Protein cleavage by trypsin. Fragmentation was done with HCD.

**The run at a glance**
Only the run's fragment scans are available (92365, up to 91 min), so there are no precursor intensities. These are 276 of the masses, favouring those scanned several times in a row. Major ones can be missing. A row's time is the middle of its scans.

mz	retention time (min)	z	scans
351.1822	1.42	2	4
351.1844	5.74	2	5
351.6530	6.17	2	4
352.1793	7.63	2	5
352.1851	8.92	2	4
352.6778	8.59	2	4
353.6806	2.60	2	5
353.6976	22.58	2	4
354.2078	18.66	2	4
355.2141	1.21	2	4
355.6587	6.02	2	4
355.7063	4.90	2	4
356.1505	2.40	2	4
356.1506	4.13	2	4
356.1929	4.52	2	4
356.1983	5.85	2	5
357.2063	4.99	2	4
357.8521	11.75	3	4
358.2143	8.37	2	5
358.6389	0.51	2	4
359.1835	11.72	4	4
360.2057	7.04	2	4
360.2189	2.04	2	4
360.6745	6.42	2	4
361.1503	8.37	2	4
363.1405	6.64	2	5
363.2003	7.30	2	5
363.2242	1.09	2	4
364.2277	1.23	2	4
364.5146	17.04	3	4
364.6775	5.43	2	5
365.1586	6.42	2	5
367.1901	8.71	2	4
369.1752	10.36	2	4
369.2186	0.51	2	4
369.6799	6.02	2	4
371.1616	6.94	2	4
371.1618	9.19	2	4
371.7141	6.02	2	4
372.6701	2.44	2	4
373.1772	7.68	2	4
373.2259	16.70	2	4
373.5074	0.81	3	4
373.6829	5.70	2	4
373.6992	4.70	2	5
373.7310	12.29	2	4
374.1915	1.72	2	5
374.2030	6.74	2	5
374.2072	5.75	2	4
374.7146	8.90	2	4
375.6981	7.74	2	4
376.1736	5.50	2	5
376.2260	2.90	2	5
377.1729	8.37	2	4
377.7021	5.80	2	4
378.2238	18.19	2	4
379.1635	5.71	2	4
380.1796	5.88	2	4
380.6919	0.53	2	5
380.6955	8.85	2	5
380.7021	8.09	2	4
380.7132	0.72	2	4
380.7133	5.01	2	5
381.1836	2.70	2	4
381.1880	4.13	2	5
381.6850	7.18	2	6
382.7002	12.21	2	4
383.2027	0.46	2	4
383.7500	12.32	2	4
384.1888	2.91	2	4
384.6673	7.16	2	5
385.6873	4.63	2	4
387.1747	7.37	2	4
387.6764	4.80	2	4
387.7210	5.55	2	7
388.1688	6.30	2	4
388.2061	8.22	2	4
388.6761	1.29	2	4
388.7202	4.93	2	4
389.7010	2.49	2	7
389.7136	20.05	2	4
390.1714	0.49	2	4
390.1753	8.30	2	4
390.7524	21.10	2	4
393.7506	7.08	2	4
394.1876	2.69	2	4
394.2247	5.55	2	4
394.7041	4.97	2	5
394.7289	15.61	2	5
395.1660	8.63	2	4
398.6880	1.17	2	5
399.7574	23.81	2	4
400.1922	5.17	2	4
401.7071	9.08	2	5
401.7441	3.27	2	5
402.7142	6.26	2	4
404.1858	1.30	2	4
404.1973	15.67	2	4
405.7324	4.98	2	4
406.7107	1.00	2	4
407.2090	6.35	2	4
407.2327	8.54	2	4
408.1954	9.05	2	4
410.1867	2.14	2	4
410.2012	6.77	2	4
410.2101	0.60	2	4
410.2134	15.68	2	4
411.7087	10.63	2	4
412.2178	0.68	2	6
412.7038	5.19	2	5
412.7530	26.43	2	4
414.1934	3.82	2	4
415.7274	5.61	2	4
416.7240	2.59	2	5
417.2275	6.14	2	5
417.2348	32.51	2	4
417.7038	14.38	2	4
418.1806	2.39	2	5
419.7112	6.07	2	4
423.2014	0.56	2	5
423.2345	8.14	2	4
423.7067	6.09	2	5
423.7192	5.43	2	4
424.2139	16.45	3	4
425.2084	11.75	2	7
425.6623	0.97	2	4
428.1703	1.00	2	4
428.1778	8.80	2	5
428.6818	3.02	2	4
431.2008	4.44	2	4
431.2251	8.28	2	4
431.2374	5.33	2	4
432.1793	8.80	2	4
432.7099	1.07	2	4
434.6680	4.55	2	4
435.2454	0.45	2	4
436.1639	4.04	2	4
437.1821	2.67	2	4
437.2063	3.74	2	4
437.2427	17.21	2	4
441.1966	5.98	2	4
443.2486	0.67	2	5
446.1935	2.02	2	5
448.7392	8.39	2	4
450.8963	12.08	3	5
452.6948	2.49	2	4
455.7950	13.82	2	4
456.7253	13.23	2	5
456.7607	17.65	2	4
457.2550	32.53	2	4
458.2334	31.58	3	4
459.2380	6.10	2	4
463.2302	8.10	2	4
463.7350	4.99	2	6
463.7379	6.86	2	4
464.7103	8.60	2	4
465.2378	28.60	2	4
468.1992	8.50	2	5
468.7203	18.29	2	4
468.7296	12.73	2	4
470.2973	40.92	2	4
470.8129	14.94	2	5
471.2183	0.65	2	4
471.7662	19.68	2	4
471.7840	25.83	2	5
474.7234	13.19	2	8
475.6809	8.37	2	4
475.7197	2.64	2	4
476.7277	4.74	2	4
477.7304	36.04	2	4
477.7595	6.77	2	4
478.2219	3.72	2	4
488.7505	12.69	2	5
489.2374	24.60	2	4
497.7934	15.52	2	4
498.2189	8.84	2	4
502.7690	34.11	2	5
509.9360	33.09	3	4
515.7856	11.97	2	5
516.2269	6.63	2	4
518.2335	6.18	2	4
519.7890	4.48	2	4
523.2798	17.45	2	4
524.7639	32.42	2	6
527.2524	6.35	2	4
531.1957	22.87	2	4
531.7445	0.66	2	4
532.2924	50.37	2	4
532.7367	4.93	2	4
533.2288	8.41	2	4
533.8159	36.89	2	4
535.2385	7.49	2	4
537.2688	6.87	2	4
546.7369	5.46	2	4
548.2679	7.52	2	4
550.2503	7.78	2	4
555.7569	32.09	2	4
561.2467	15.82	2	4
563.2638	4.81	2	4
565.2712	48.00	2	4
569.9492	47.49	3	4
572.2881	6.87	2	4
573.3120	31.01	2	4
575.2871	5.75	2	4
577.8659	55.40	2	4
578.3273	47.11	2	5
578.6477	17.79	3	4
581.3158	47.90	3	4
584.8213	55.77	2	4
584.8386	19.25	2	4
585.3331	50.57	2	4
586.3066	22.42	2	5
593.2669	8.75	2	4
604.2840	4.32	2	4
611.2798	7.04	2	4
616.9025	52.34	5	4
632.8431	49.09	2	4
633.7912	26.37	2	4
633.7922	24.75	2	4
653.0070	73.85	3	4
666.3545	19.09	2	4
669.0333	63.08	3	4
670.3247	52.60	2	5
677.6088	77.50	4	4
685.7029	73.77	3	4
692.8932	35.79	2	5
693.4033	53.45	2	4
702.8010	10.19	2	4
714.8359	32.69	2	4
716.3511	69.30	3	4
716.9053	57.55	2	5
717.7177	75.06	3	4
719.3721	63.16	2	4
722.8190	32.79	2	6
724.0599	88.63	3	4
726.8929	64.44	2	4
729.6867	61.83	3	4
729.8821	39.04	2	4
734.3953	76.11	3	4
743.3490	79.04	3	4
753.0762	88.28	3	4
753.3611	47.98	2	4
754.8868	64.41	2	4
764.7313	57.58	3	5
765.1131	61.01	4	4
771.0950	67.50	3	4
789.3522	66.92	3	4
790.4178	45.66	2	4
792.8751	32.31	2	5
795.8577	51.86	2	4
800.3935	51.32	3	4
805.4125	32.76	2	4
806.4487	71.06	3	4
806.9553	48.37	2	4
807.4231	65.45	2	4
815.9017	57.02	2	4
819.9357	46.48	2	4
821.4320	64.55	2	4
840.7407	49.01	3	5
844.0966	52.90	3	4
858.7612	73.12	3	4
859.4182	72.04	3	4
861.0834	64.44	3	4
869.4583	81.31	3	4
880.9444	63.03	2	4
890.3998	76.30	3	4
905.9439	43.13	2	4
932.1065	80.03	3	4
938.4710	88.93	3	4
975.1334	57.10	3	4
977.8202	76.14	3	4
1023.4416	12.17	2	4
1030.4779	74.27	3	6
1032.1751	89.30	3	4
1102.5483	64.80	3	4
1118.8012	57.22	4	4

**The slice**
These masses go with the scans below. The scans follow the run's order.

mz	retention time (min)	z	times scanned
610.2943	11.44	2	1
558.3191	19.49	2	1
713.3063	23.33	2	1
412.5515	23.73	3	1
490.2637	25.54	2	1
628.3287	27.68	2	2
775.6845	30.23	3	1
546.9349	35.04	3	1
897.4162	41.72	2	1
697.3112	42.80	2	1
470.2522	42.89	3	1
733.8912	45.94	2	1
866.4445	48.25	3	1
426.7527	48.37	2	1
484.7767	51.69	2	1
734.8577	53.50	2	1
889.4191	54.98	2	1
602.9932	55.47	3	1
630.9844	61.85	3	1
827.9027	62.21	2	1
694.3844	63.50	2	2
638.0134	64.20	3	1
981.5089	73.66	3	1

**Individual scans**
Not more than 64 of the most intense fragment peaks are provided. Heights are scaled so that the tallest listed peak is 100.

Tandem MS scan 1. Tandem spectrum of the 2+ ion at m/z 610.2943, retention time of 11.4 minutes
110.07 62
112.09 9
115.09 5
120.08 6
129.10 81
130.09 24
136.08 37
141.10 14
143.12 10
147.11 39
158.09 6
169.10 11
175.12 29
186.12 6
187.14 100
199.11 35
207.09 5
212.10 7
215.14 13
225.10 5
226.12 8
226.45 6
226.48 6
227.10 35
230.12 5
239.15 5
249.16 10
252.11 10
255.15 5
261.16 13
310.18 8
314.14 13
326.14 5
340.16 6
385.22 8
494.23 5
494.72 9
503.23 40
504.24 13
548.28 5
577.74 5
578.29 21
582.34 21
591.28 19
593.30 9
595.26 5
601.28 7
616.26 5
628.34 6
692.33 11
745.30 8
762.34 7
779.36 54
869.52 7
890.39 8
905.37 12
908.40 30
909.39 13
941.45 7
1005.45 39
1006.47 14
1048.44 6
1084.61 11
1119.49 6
Peptide: TLPESTSNENK
Estimated probability: 0.99
Annotation: 187.14 is a2, 129.10 is y1-H2O, 779.36 is y7, 503.23 is y9^2, 1005.45 is y9, 147.11 is y1, 199.11 is int(PE-CO), 227.10 is int(PE), 908.40 is y8, 130.09 is y1-NH3, 504.24 is y4, 215.14 is b2, 261.16 is y2, 314.14 is int(PES), 692.33 is y6, 890.39 is y8-H2O, 616.26 is int(PESTSN), 494.23 is y9-H2O^2

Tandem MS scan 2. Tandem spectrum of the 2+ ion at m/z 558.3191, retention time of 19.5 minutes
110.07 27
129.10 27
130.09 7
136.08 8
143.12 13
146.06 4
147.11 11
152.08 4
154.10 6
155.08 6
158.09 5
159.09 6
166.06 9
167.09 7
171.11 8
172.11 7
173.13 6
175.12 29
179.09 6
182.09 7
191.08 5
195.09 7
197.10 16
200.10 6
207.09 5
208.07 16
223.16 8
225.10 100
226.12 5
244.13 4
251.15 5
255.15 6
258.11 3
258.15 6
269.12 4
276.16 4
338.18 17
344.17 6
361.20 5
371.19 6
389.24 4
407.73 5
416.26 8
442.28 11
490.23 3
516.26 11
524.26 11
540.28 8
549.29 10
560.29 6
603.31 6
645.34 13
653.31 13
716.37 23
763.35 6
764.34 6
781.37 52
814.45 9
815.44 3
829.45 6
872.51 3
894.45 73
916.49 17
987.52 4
Peptide: DKQEIIIEK
Estimated probability: 0.90
Annotation: 129.10 is y1-H2O, 147.11 is y1, 130.09 is y1-NH3, 258.15 is y2-H2O, 226.12 is b2-H2O, 244.13 is b2, 276.16 is y2, 389.24 is y3, 872.51 is y7

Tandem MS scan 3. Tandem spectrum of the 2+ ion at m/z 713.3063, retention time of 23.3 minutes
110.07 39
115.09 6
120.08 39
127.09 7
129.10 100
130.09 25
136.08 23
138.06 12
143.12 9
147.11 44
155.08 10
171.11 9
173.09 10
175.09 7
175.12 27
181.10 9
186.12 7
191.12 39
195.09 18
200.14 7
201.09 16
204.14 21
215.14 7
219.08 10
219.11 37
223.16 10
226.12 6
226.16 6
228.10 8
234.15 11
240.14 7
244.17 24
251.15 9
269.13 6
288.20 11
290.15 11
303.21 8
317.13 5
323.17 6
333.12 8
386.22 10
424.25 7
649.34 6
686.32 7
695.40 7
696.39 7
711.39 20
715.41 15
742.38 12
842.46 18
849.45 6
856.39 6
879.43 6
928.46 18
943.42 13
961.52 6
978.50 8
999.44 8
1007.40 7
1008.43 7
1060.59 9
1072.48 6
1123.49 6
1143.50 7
Peptide: AFAESSM[Oxidation]SM[Oxidation]AFSK
Estimated probability: 0.99
Annotation: 129.10 is y1-H2O, 147.11 is y1, 191.12 is a2, 120.08 is imm(F), 219.11 is b2, 130.09 is y1-NH3, 943.42 is y9-CH4SO, 290.15 is b3, 234.15 is y2, 1143.50 is y11-CH4SO, 686.32 is y6, 856.39 is y8-CH4SO

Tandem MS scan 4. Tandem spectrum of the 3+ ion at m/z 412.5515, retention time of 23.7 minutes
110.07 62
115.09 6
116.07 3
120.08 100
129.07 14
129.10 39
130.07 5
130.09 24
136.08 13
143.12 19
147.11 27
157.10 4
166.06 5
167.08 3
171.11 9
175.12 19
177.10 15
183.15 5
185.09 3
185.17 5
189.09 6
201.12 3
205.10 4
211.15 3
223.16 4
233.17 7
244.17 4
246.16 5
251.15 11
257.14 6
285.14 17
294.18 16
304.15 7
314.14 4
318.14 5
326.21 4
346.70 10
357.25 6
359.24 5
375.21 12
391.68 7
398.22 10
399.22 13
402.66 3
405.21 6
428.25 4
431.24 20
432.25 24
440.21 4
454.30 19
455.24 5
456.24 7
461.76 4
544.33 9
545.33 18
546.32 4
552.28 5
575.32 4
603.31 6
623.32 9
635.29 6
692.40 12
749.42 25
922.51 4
Peptide: PSEPSHFPPLK
Estimated probability: 0.98
Annotation: 120.08 is imm(F), 110.07 is imm(H), 129.10 is y1-H2O, 147.11 is y1, 130.09 is y1-NH3, 454.30 is y4, 391.68 is b7^2, 357.25 is y3, 635.29 is b6, 318.14 is b6^2, 314.14 is b3, 461.76 is y8^2, 440.21 is b8^2, 922.51 is y8, 157.10 is a2, 185.09 is b2, 167.08 is b2-H2O

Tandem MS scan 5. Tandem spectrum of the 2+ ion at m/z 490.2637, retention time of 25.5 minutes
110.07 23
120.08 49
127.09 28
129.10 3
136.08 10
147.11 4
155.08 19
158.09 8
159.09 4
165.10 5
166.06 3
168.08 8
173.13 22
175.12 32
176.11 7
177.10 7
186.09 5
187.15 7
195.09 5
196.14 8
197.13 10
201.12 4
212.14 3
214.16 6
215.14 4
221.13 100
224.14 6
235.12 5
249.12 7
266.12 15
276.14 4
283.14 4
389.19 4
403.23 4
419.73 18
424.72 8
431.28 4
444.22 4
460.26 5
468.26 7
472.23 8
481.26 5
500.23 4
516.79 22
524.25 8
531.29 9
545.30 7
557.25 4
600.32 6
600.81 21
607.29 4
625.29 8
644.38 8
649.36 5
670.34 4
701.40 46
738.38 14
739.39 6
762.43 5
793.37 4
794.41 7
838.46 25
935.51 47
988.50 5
Peptide: QLLTYGER
Estimated probability: 0.90
Annotation: 175.12 is y1, 738.38 is y6, 136.08 is imm(Y), 625.29 is y5, 524.25 is y4, 158.09 is y1-NH3, 224.14 is b2-H2O, 214.16 is a2, 481.26 is p-H2O^2, 607.29 is y5-H2O
Looks chimeric with: TFQGPPHGIQVER, 3+, precursor 489.26. Ions: 249.12 is b2, 403.23 is y3, 531.29 is y4, 701.40 is y6, 838.46 is y7, 935.51 is y8

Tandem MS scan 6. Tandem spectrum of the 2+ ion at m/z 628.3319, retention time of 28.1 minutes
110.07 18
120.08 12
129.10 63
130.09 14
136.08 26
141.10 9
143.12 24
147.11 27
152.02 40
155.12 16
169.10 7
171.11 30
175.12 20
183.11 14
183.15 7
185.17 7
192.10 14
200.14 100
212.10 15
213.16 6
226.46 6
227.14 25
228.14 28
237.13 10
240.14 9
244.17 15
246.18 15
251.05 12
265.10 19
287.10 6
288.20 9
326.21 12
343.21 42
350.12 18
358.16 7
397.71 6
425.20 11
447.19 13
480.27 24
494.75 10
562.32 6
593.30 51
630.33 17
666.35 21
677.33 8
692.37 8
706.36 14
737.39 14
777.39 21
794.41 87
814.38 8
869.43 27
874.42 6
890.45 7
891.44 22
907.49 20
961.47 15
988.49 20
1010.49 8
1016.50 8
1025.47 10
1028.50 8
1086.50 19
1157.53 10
Peptide: KVEEVFYDVK
Estimated probability: 0.90
Annotation: 129.10 is y1-H2O, 147.11 is y1, 136.08 is imm(Y), 246.18 is y2, 130.09 is y1-NH3, 120.08 is imm(F), 1010.49 is b8, 1028.50 is y8

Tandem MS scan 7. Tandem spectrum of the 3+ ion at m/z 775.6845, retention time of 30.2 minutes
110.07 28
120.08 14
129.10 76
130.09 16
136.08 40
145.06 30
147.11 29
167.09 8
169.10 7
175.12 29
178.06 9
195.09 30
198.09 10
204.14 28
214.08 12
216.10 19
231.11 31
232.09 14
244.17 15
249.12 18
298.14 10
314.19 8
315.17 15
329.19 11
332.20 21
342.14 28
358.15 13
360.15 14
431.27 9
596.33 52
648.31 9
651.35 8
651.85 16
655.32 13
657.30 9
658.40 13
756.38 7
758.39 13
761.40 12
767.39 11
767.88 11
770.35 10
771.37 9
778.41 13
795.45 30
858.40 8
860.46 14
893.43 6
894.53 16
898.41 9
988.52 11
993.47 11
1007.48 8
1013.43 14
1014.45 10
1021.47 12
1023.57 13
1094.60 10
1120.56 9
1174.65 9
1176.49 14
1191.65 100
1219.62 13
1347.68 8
Peptide: DRLEQESYKYDQDYYPGR
Estimated probability: 0.99
Annotation: 136.08 is imm(Y), 175.12 is y1, 249.12 is b4-NH3^2, 1013.43 is y8, 1176.49 is y9, 655.32 is y5, 1021.47 is b8, 329.19 is y3, 993.47 is a8, 770.35 is y6, 771.37 is b6, 898.41 is y7, 648.31 is b10-NH3^2, 858.40 is b7

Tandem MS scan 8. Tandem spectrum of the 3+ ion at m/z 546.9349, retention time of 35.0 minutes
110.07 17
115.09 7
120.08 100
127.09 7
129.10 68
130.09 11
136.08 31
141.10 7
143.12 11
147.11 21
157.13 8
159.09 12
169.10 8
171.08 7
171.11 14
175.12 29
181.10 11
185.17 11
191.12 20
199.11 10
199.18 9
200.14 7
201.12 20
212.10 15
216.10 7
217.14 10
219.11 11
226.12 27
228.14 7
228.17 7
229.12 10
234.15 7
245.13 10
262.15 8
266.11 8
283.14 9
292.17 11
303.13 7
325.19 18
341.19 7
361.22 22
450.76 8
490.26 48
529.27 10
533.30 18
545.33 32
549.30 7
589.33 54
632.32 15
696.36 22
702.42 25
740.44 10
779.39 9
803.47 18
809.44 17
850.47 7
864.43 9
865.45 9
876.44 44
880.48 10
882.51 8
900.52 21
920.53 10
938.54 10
Peptide: FASTNLEPFYQGHK
Estimated probability: 0.90
Annotation: 120.08 is imm(F), 129.10 is y1-H2O, 876.44 is y7, 136.08 is imm(Y), 147.11 is y1, 191.12 is a2, 110.07 is imm(H), 632.32 is y5, 219.11 is b2, 130.09 is y1-NH3, 779.39 is y6, 303.13 is int(STN), 341.19 is y3

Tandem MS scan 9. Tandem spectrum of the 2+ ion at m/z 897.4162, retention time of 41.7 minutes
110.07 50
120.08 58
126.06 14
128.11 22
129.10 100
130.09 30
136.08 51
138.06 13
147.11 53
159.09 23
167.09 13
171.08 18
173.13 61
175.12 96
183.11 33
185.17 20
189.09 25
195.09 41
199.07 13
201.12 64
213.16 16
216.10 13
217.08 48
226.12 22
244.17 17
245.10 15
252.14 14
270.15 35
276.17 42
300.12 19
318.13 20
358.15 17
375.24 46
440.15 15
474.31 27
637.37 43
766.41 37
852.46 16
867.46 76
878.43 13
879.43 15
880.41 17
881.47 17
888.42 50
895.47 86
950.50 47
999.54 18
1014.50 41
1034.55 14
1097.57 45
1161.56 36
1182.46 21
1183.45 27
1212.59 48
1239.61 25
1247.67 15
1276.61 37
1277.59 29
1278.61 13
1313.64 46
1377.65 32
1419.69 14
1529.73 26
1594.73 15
Peptide: VTSETDFM[Oxidation]TEYVVTR
Estimated probability: 0.99
Annotation: 175.12 is y1, 867.46 is y7, 201.12 is b2, 173.13 is a2, 120.08 is imm(F), 136.08 is imm(Y), 888.42 is p-H2O^2, 217.08 is int(SE), 1212.59 is y10-CH4SO, 950.50 is y8-CH4SO, 375.24 is y3, 1313.64 is y11-CH4SO, 1097.57 is y9-CH4SO, 637.37 is y5, 276.17 is y2, 1014.50 is y8, 1276.61 is y10, 766.41 is y6, 1161.56 is y9, 270.15 is b3-H2O, 183.11 is b2-H2O, 1377.65 is y11, 474.31 is y4, 1529.73 is y13-CH4SO, 189.09 is int(TS), 318.13 is int(TSE), 300.12 is int(TSE-H2O), 171.08 is int(TS-H2O), 199.07 is int(SE-H2O)

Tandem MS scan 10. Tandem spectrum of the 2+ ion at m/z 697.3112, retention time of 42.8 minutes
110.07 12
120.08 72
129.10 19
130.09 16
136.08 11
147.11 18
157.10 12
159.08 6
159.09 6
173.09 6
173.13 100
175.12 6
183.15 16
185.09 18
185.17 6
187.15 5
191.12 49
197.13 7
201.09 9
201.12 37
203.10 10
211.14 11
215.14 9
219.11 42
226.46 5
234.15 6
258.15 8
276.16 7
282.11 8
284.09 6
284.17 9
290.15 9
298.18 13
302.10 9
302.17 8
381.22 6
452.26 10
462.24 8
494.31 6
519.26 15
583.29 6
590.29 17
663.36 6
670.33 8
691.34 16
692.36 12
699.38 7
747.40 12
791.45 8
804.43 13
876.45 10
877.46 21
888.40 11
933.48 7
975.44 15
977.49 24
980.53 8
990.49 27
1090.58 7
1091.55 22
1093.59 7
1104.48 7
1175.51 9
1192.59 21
Compared with scan 3, the neutral mass is about 31.99 Da lighter. Recurring here: that scan's b2, b3, y1 and y2.
Peptide: AFAESSMSMAFSK
Estimated probability: 0.99
Annotation: 120.08 is imm(F), 191.12 is a2, 219.11 is b2, 129.10 is y1-H2O, 147.11 is y1, 130.09 is y1-NH3, 975.44 is y9, 888.40 is y8, 452.26 is y4, 1175.51 is y11, 290.15 is b3, 670.33 is y6, 1104.48 is y10, 234.15 is y2, 381.22 is y3, 583.29 is y5

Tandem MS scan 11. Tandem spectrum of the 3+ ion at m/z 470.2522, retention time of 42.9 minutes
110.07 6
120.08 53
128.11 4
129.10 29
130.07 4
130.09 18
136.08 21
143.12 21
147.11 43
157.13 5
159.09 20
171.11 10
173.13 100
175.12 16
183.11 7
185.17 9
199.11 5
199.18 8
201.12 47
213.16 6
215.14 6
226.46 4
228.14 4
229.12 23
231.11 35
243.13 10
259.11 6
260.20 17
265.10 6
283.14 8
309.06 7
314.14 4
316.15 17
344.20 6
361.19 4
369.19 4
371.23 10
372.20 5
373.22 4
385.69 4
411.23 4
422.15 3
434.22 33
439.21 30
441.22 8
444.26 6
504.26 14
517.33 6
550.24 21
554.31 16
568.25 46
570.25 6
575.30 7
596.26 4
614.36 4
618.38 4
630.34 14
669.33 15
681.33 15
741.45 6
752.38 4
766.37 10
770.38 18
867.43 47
Peptide: SLDLIPTDIHER
Estimated probability: 0.99
Annotation: 173.13 is a2, 867.43 is y7, 201.12 is b2, 434.22 is y7^2, 770.38 is y6, 316.15 is b3, 175.12 is y1, 554.31 is y4, 669.33 is y5, 441.22 is y3, 183.11 is b2-H2O, 110.07 is imm(H), 314.14 is int(PTD), 385.69 is y6^2, 411.23 is b4-H2O

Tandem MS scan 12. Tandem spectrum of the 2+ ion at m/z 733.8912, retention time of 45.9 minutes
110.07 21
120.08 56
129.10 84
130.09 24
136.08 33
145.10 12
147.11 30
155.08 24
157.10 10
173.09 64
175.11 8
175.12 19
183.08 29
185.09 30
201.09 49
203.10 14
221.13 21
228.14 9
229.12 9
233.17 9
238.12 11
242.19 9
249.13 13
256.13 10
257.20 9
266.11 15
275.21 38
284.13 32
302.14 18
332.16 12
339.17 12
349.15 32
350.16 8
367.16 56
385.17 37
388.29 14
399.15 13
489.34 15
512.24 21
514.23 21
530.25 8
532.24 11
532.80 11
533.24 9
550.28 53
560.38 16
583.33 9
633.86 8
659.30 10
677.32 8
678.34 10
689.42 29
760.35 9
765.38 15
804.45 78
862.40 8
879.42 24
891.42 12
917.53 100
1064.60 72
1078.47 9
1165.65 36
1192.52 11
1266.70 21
Peptide: EATTFLDEATIKK
Estimated probability: 0.99
Annotation: 917.53 is y8, 129.10 is y1-H2O, 804.45 is y7, 1064.60 is y9, 173.09 is a2, 120.08 is imm(F), 201.09 is b2, 275.21 is y2, 385.17 is b4-H2O, 1165.65 is y10, 284.13 is b3-H2O, 147.11 is y1, 185.09 is int(TT-H2O), 183.08 is b2-H2O, 689.42 is y6, 130.09 is y1-NH3, 221.13 is int(TF-CO), 1266.70 is y11, 302.14 is b3, 560.38 is y5, 489.34 is y4, 388.29 is y3, 203.10 is int(TT), 249.13 is int(TF), 532.24 is b5-H2O, 532.80 is y9^2, 242.19 is int(IK), 583.33 is y10^2, 229.12 is int(LD), 257.20 is y2-H2O, 760.35 is b7-H2O, 633.86 is y11^2

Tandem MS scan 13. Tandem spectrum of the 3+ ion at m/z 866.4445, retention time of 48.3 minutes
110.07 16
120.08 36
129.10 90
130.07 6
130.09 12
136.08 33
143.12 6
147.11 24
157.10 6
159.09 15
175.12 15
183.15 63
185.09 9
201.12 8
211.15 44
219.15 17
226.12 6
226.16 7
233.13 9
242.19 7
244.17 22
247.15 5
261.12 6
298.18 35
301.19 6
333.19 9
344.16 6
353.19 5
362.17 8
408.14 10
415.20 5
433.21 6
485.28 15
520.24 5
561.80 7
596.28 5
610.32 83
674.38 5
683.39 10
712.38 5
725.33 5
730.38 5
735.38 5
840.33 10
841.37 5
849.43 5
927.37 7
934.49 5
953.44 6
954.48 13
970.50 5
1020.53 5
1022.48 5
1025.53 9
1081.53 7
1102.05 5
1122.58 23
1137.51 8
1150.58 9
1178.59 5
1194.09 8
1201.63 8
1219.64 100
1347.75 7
Peptide: PLSPYTAYEDLKPPASPSPTPSGPK
Estimated probability: 0.99
Annotation: 1219.64 is y13, 129.10 is y1-H2O, 610.32 is y13^2, 183.15 is a2, 211.15 is b2, 298.18 is b3, 136.08 is imm(Y), 147.11 is y1, 1122.58 is y12, 244.17 is y2, 485.28 is y5, 954.48 is y10, 130.09 is y1-NH3, 408.14 is int(YED), 1150.58 is y22^2, 233.13 is int(PY-CO), 1025.53 is y11, 185.09 is int(SP), 201.12 is int(LS), 1201.63 is y13-H2O, 362.17 is int(PYT), 1194.09 is y23^2, 1137.51 is b10, 1347.75 is y14, 561.80 is y12^2, 242.19 is int(LK), 226.16 is y2-H2O, 261.12 is int(PY), 433.21 is int(PYTA), 157.10 is int(SP-CO), 301.19 is y3, 344.16 is int(PYT-H2O), 730.38 is b7, 1022.48 is b9, 934.49 is y18^2, 674.38 is y14^2, 1102.05 is y21^2, 1020.53 is y20^2, 712.38 is b7-H2O

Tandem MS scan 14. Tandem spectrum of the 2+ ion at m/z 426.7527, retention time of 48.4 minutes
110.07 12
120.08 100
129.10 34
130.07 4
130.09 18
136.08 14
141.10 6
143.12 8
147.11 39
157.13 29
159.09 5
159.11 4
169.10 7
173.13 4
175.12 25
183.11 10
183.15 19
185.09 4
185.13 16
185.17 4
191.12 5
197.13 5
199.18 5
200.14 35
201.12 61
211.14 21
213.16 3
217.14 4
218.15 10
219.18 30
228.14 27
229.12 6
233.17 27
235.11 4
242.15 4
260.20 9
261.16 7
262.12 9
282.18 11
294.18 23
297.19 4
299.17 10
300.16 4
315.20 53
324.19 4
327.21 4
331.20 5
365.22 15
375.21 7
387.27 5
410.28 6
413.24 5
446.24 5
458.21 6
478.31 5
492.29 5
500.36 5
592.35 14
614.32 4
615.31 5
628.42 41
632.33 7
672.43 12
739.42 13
Peptide: LFNIAFK
Estimated probability: 0.98
Annotation: 120.08 is imm(F), 147.11 is y1, 129.10 is y1-H2O, 233.17 is a2, 294.18 is y2, 130.09 is y1-NH3, 365.22 is y3, 592.35 is y5, 739.42 is y6, 299.17 is int(NIA), 375.21 is b3, 261.16 is b2, 478.31 is y4, 446.24 is int(FNIA)

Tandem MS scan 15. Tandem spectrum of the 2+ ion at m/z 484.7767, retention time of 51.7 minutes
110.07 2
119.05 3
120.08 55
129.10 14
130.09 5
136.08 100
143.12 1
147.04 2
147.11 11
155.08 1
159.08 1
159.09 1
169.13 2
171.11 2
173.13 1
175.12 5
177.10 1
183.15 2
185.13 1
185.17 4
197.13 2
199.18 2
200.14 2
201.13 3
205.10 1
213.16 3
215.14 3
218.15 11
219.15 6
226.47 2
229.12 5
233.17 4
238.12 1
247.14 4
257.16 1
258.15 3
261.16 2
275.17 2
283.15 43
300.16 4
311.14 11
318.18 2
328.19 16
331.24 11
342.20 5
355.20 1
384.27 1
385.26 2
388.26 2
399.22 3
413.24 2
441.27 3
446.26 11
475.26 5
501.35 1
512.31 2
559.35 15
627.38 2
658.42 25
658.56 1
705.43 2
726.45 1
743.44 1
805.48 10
Peptide: YFVIDLAK
Estimated probability: 0.99
Annotation: 136.08 is imm(Y), 120.08 is imm(F), 283.15 is a2, 658.42 is y6, 328.19 is int(VID), 559.35 is y5, 129.10 is y1-H2O, 147.11 is y1, 446.26 is y4, 331.24 is y3, 311.14 is b2, 218.15 is y2, 805.48 is y7, 219.15 is int(FV-CO), 130.09 is y1-NH3, 229.12 is int(ID), 342.20 is int(IDL), 475.26 is int(FVID), 247.14 is int(FV), 300.16 is int(DLA), 185.17 is int(VI-CO), 213.16 is int(VI), 201.13 is y2-NH3, 441.27 is int(VIDL), 413.24 is int(IDLA), 200.14 is y2-H2O, 185.13 is int(LA)

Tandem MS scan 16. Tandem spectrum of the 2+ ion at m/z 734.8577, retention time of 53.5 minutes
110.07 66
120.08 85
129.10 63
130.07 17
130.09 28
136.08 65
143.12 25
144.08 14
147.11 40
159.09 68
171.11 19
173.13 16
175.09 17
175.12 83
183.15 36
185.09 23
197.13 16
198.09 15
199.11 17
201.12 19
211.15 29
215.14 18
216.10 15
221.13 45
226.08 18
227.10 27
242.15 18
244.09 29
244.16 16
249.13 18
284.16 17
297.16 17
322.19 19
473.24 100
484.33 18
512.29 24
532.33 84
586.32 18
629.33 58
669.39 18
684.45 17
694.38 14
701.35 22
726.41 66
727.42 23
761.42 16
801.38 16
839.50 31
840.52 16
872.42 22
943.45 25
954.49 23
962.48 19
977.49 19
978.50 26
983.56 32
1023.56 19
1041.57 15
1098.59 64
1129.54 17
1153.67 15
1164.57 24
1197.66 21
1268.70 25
Peptide: LPEWAAGDPLEDR
Estimated probability: 0.99
Annotation: 175.12 is y1, 159.09 is imm(W), 629.33 is y5, 183.15 is a2, 211.15 is b2, 943.45 is y9, 872.42 is y8, 1129.54 is y10, 801.38 is y7

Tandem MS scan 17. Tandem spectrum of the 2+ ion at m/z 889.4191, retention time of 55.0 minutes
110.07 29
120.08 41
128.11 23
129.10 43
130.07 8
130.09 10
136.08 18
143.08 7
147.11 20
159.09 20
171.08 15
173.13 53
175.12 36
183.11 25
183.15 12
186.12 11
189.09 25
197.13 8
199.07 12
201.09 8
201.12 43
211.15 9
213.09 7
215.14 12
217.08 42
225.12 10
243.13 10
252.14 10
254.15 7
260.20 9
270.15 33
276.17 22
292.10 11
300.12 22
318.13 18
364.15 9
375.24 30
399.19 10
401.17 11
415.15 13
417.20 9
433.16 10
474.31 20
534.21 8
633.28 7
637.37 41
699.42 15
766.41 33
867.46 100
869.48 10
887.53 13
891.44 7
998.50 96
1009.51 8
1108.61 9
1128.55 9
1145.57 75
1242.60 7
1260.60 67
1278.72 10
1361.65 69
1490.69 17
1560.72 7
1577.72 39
Against scan 9, the neutral mass is about 15.99 Da lighter. Recurring here: scan 9's b2, y1, y2, y3, y4, y5, y6 and y7. Shifted by that mass: scan 9's y8 to 998.50, y9 to 1145.57, y10 to 1260.60, y11 to 1361.65.
Peptide: VTSETDFMTEYVVTR
Estimated probability: 0.99
Annotation: 867.46 is y7, 998.50 is y8, 1145.57 is y9, 1361.65 is y11, 1260.60 is y10, 173.13 is a2, 201.12 is b2, 217.08 is int(SE), 120.08 is imm(F), 637.37 is y5, 1577.72 is y13, 175.12 is y1, 270.15 is b3-H2O, 766.41 is y6, 375.24 is y3, 183.11 is b2-H2O, 189.09 is int(TS), 300.12 is int(TSE-H2O), 276.17 is y2, 474.31 is y4, 318.13 is int(TSE), 136.08 is imm(Y), 1490.69 is y12, 171.08 is int(TS-H2O), 199.07 is int(SE-H2O), 433.16 is int(SETD), 399.19 is b4-H2O, 1128.55 is y9-NH3, 364.15 is int(TDF), 417.20 is b4, 633.28 is b6

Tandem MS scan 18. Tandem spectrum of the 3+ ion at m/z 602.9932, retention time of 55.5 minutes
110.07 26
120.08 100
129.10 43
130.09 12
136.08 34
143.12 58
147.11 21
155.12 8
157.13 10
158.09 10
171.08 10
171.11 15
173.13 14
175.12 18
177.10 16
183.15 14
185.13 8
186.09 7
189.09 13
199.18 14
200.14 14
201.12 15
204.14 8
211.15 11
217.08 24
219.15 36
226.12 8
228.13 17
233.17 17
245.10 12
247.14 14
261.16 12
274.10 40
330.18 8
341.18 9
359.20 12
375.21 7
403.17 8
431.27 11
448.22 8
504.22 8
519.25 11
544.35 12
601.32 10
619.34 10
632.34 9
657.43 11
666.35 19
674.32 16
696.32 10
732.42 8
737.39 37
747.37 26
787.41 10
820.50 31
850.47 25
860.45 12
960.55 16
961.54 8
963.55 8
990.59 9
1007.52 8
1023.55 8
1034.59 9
Peptide: GLPM[Oxidation]SATVALLADEFKK
Estimated probability: 0.99
Annotation: 120.08 is imm(F), 143.12 is a2, 129.10 is y1-H2O, 737.39 is y6, 850.47 is y7, 147.11 is y1, 666.35 is y5, 674.32 is b7, 171.11 is b2, 130.09 is y1-NH3, 359.20 is int(SATV), 1034.59 is y9, 963.55 is y8, 403.17 is int(PM[Oxidation]SA)
Looks chimeric with: TDGIYIINLGK, 2+, precursor 603.84. Ions: 204.14 is y2, 217.08 is b2, 274.10 is b3, 431.27 is y4, 657.43 is y6, 820.50 is y7

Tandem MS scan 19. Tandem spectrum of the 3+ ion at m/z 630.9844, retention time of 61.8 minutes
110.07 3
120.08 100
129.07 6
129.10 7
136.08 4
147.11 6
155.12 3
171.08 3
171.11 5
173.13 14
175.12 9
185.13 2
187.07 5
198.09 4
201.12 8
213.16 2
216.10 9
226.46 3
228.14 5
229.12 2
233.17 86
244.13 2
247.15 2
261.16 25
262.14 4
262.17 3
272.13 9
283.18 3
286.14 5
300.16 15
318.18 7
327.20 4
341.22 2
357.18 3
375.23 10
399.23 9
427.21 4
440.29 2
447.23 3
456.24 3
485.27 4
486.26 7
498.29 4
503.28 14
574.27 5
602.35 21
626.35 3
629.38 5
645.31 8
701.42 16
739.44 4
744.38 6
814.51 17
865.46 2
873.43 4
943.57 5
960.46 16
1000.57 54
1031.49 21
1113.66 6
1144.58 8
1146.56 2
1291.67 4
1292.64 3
Peptide: GASIGDVFLASEVAFHDR
Estimated probability: 0.99
Annotation: 120.08 is imm(F), 1031.49 is y9, 960.46 is y8, 300.16 is int(EVA), 175.12 is y1, 216.10 is b3, 272.13 is int(GDV), 645.31 is y5, 1144.58 is y10, 318.18 is int(VAF), 744.38 is y6, 129.07 is b2, 286.14 is int(IGD), 574.27 is y4, 873.43 is y7, 198.09 is b3-H2O, 427.21 is y3, 110.07 is imm(H), 447.23 is int(EVAF)

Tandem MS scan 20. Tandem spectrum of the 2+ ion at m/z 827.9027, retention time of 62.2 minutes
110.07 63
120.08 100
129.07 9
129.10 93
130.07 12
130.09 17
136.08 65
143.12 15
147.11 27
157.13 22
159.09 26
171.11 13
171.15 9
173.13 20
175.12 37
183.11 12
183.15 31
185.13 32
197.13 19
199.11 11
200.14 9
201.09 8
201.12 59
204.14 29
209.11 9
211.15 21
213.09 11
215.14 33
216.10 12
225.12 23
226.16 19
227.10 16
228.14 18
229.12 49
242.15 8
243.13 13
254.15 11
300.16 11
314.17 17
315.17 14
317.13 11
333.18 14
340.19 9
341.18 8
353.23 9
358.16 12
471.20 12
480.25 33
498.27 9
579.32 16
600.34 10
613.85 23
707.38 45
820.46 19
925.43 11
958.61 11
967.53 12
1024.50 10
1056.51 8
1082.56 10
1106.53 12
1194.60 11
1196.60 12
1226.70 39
Peptide: VEETNDFIGAVFEGK
Estimated probability: 0.99
Annotation: 120.08 is imm(F), 129.10 is y1-H2O, 201.12 is a2, 229.12 is b2, 707.38 is y7, 480.25 is y4, 204.14 is y2, 147.11 is y1, 820.46 is y8, 228.14 is int(GAV), 130.09 is y1-NH3, 579.32 is y5, 315.17 is y3-H2O, 333.18 is y3, 1196.60 is y11, 967.53 is y9, 358.16 is b3, 1082.56 is y10, 242.15 is int(IGA)

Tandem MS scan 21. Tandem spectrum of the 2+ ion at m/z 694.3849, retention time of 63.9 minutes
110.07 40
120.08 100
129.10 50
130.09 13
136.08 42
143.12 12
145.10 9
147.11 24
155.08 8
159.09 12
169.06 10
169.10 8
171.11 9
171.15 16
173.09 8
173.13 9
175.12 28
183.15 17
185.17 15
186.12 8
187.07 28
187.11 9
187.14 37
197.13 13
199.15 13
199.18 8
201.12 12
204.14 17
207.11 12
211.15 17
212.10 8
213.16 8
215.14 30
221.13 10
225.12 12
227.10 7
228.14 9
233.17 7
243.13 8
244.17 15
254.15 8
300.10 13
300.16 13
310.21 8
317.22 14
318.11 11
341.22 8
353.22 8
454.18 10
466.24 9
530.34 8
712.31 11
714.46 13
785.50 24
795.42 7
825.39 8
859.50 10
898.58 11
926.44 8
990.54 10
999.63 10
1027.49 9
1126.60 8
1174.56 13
Peptide: EGMATLAALNVLGK
Estimated probability: 0.99
Annotation: 129.10 is y1-H2O, 187.07 is b2, 147.11 is y1, 785.50 is y8, 204.14 is y2, 317.22 is y3, 714.46 is y7, 130.09 is y1-NH3, 300.10 is b3-H2O, 898.58 is y9, 318.11 is b3, 999.63 is y10, 169.06 is b2-H2O, 187.11 is y2-NH3, 186.12 is y2-H2O, 530.34 is y5

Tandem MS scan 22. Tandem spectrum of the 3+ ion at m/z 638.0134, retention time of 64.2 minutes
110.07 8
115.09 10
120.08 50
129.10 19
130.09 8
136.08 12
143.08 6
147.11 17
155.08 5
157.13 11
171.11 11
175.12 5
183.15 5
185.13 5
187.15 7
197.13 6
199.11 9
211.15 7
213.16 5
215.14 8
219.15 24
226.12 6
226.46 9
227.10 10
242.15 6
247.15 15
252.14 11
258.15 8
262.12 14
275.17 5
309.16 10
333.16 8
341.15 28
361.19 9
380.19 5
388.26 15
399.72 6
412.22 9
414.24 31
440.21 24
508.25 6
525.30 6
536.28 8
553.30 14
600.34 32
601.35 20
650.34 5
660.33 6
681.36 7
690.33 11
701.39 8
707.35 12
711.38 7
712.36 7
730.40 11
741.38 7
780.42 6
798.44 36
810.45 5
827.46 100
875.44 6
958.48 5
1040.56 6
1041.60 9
Peptide: AALSTTDVIELPTPDQLK
Estimated probability: 0.90
Annotation: 798.44 is y7, 600.34 is y5, 341.15 is int(PDQ), 129.10 is y1-H2O, 147.11 is y1, 388.26 is y3, 115.09 is a2, 130.09 is y1-NH3, 701.39 is y6, 741.38 is b8-H2O, 143.08 is b2, 780.42 is y7-H2O, 1040.56 is y9, 399.72 is y7^2

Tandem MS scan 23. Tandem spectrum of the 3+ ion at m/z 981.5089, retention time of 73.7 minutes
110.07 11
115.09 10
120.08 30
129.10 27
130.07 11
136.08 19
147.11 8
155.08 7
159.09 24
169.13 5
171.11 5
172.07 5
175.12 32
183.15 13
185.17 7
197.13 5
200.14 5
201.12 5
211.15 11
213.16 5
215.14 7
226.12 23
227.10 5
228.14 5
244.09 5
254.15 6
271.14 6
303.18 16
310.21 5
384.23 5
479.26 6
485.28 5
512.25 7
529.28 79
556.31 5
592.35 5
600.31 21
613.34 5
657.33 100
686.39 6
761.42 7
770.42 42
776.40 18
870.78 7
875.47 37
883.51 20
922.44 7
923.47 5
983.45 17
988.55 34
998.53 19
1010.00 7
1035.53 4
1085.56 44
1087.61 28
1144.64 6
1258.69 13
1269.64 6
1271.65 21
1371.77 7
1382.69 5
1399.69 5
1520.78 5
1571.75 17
Peptide: KLQDAGYVIVGNIGDQWSDLLGAPEGAR
Estimated probability: 0.70
Other contenders: KLQDAGYVIVGNIGDQWSDILGAPEGAR - 0.30
The sequence fits with Ile and with Leu.
Annotation, assuming the first: 657.33 is y7, 529.28 is y5, 1085.56 is y11, 770.42 is y8, 875.47 is b8, 988.55 is b9, 175.12 is y1, 159.09 is imm(W), 226.12 is int(GAP), 600.31 is y6, 1271.65 is y12, 883.51 is y9, 998.53 is y10, 136.08 is imm(Y), 776.40 is b7, 1571.75 is y15, 303.18 is y3, 1258.69 is b12, 512.25 is y5-NH3, 1371.77 is b13, 185.17 is int(VI-CO), 271.14 is int(VGN), 686.39 is b13^2, 1144.64 is b11, 200.14 is int(NI-CO), 213.16 is int(VI), 1399.69 is y13, 172.07 is int(GN), 244.09 is int(QD), 485.28 is b4, 1382.69 is y13-NH3, 228.14 is int(NI), 556.31 is b5, 384.23 is int(IVGN), 171.11 is int(IG)

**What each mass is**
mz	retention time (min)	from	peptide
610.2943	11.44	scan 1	TLPESTSNENK
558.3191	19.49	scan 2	DKQEIIIEK
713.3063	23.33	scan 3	AFAESSM[Oxidation]SM[Oxidation]AFSK
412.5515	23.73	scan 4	PSEPSHFPPLK
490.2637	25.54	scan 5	QLLTYGER
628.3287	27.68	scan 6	KVEEVFYDVK
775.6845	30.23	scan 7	DRLEQESYKYDQDYYPGR
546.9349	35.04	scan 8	FASTNLEPFYQGHK
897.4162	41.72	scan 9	VTSETDFM[Oxidation]TEYVVTR
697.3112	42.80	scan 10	AFAESSMSMAFSK
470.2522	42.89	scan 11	SLDLIPTDIHER
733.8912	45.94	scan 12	EATTFLDEATIKK
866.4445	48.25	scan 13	PLSPYTAYEDLKPPASPSPTPSGPK
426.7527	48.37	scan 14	LFNIAFK
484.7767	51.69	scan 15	YFVIDLAK
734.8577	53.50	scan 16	LPEWAAGDPLEDR
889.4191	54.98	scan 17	VTSETDFMTEYVVTR
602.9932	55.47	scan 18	GLPM[Oxidation]SATVALLADEFKK
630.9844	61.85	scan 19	GASIGDVFLASEVAFHDR
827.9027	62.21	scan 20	VEETNDFIGAVFEGK
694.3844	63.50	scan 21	EGMATLAALNVLGK
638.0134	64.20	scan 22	AALSTTDVIELPTPDQLK
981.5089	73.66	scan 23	KLQDAGYVIVGNIGDQWSDLLGAPEGAR (I or L uncertain)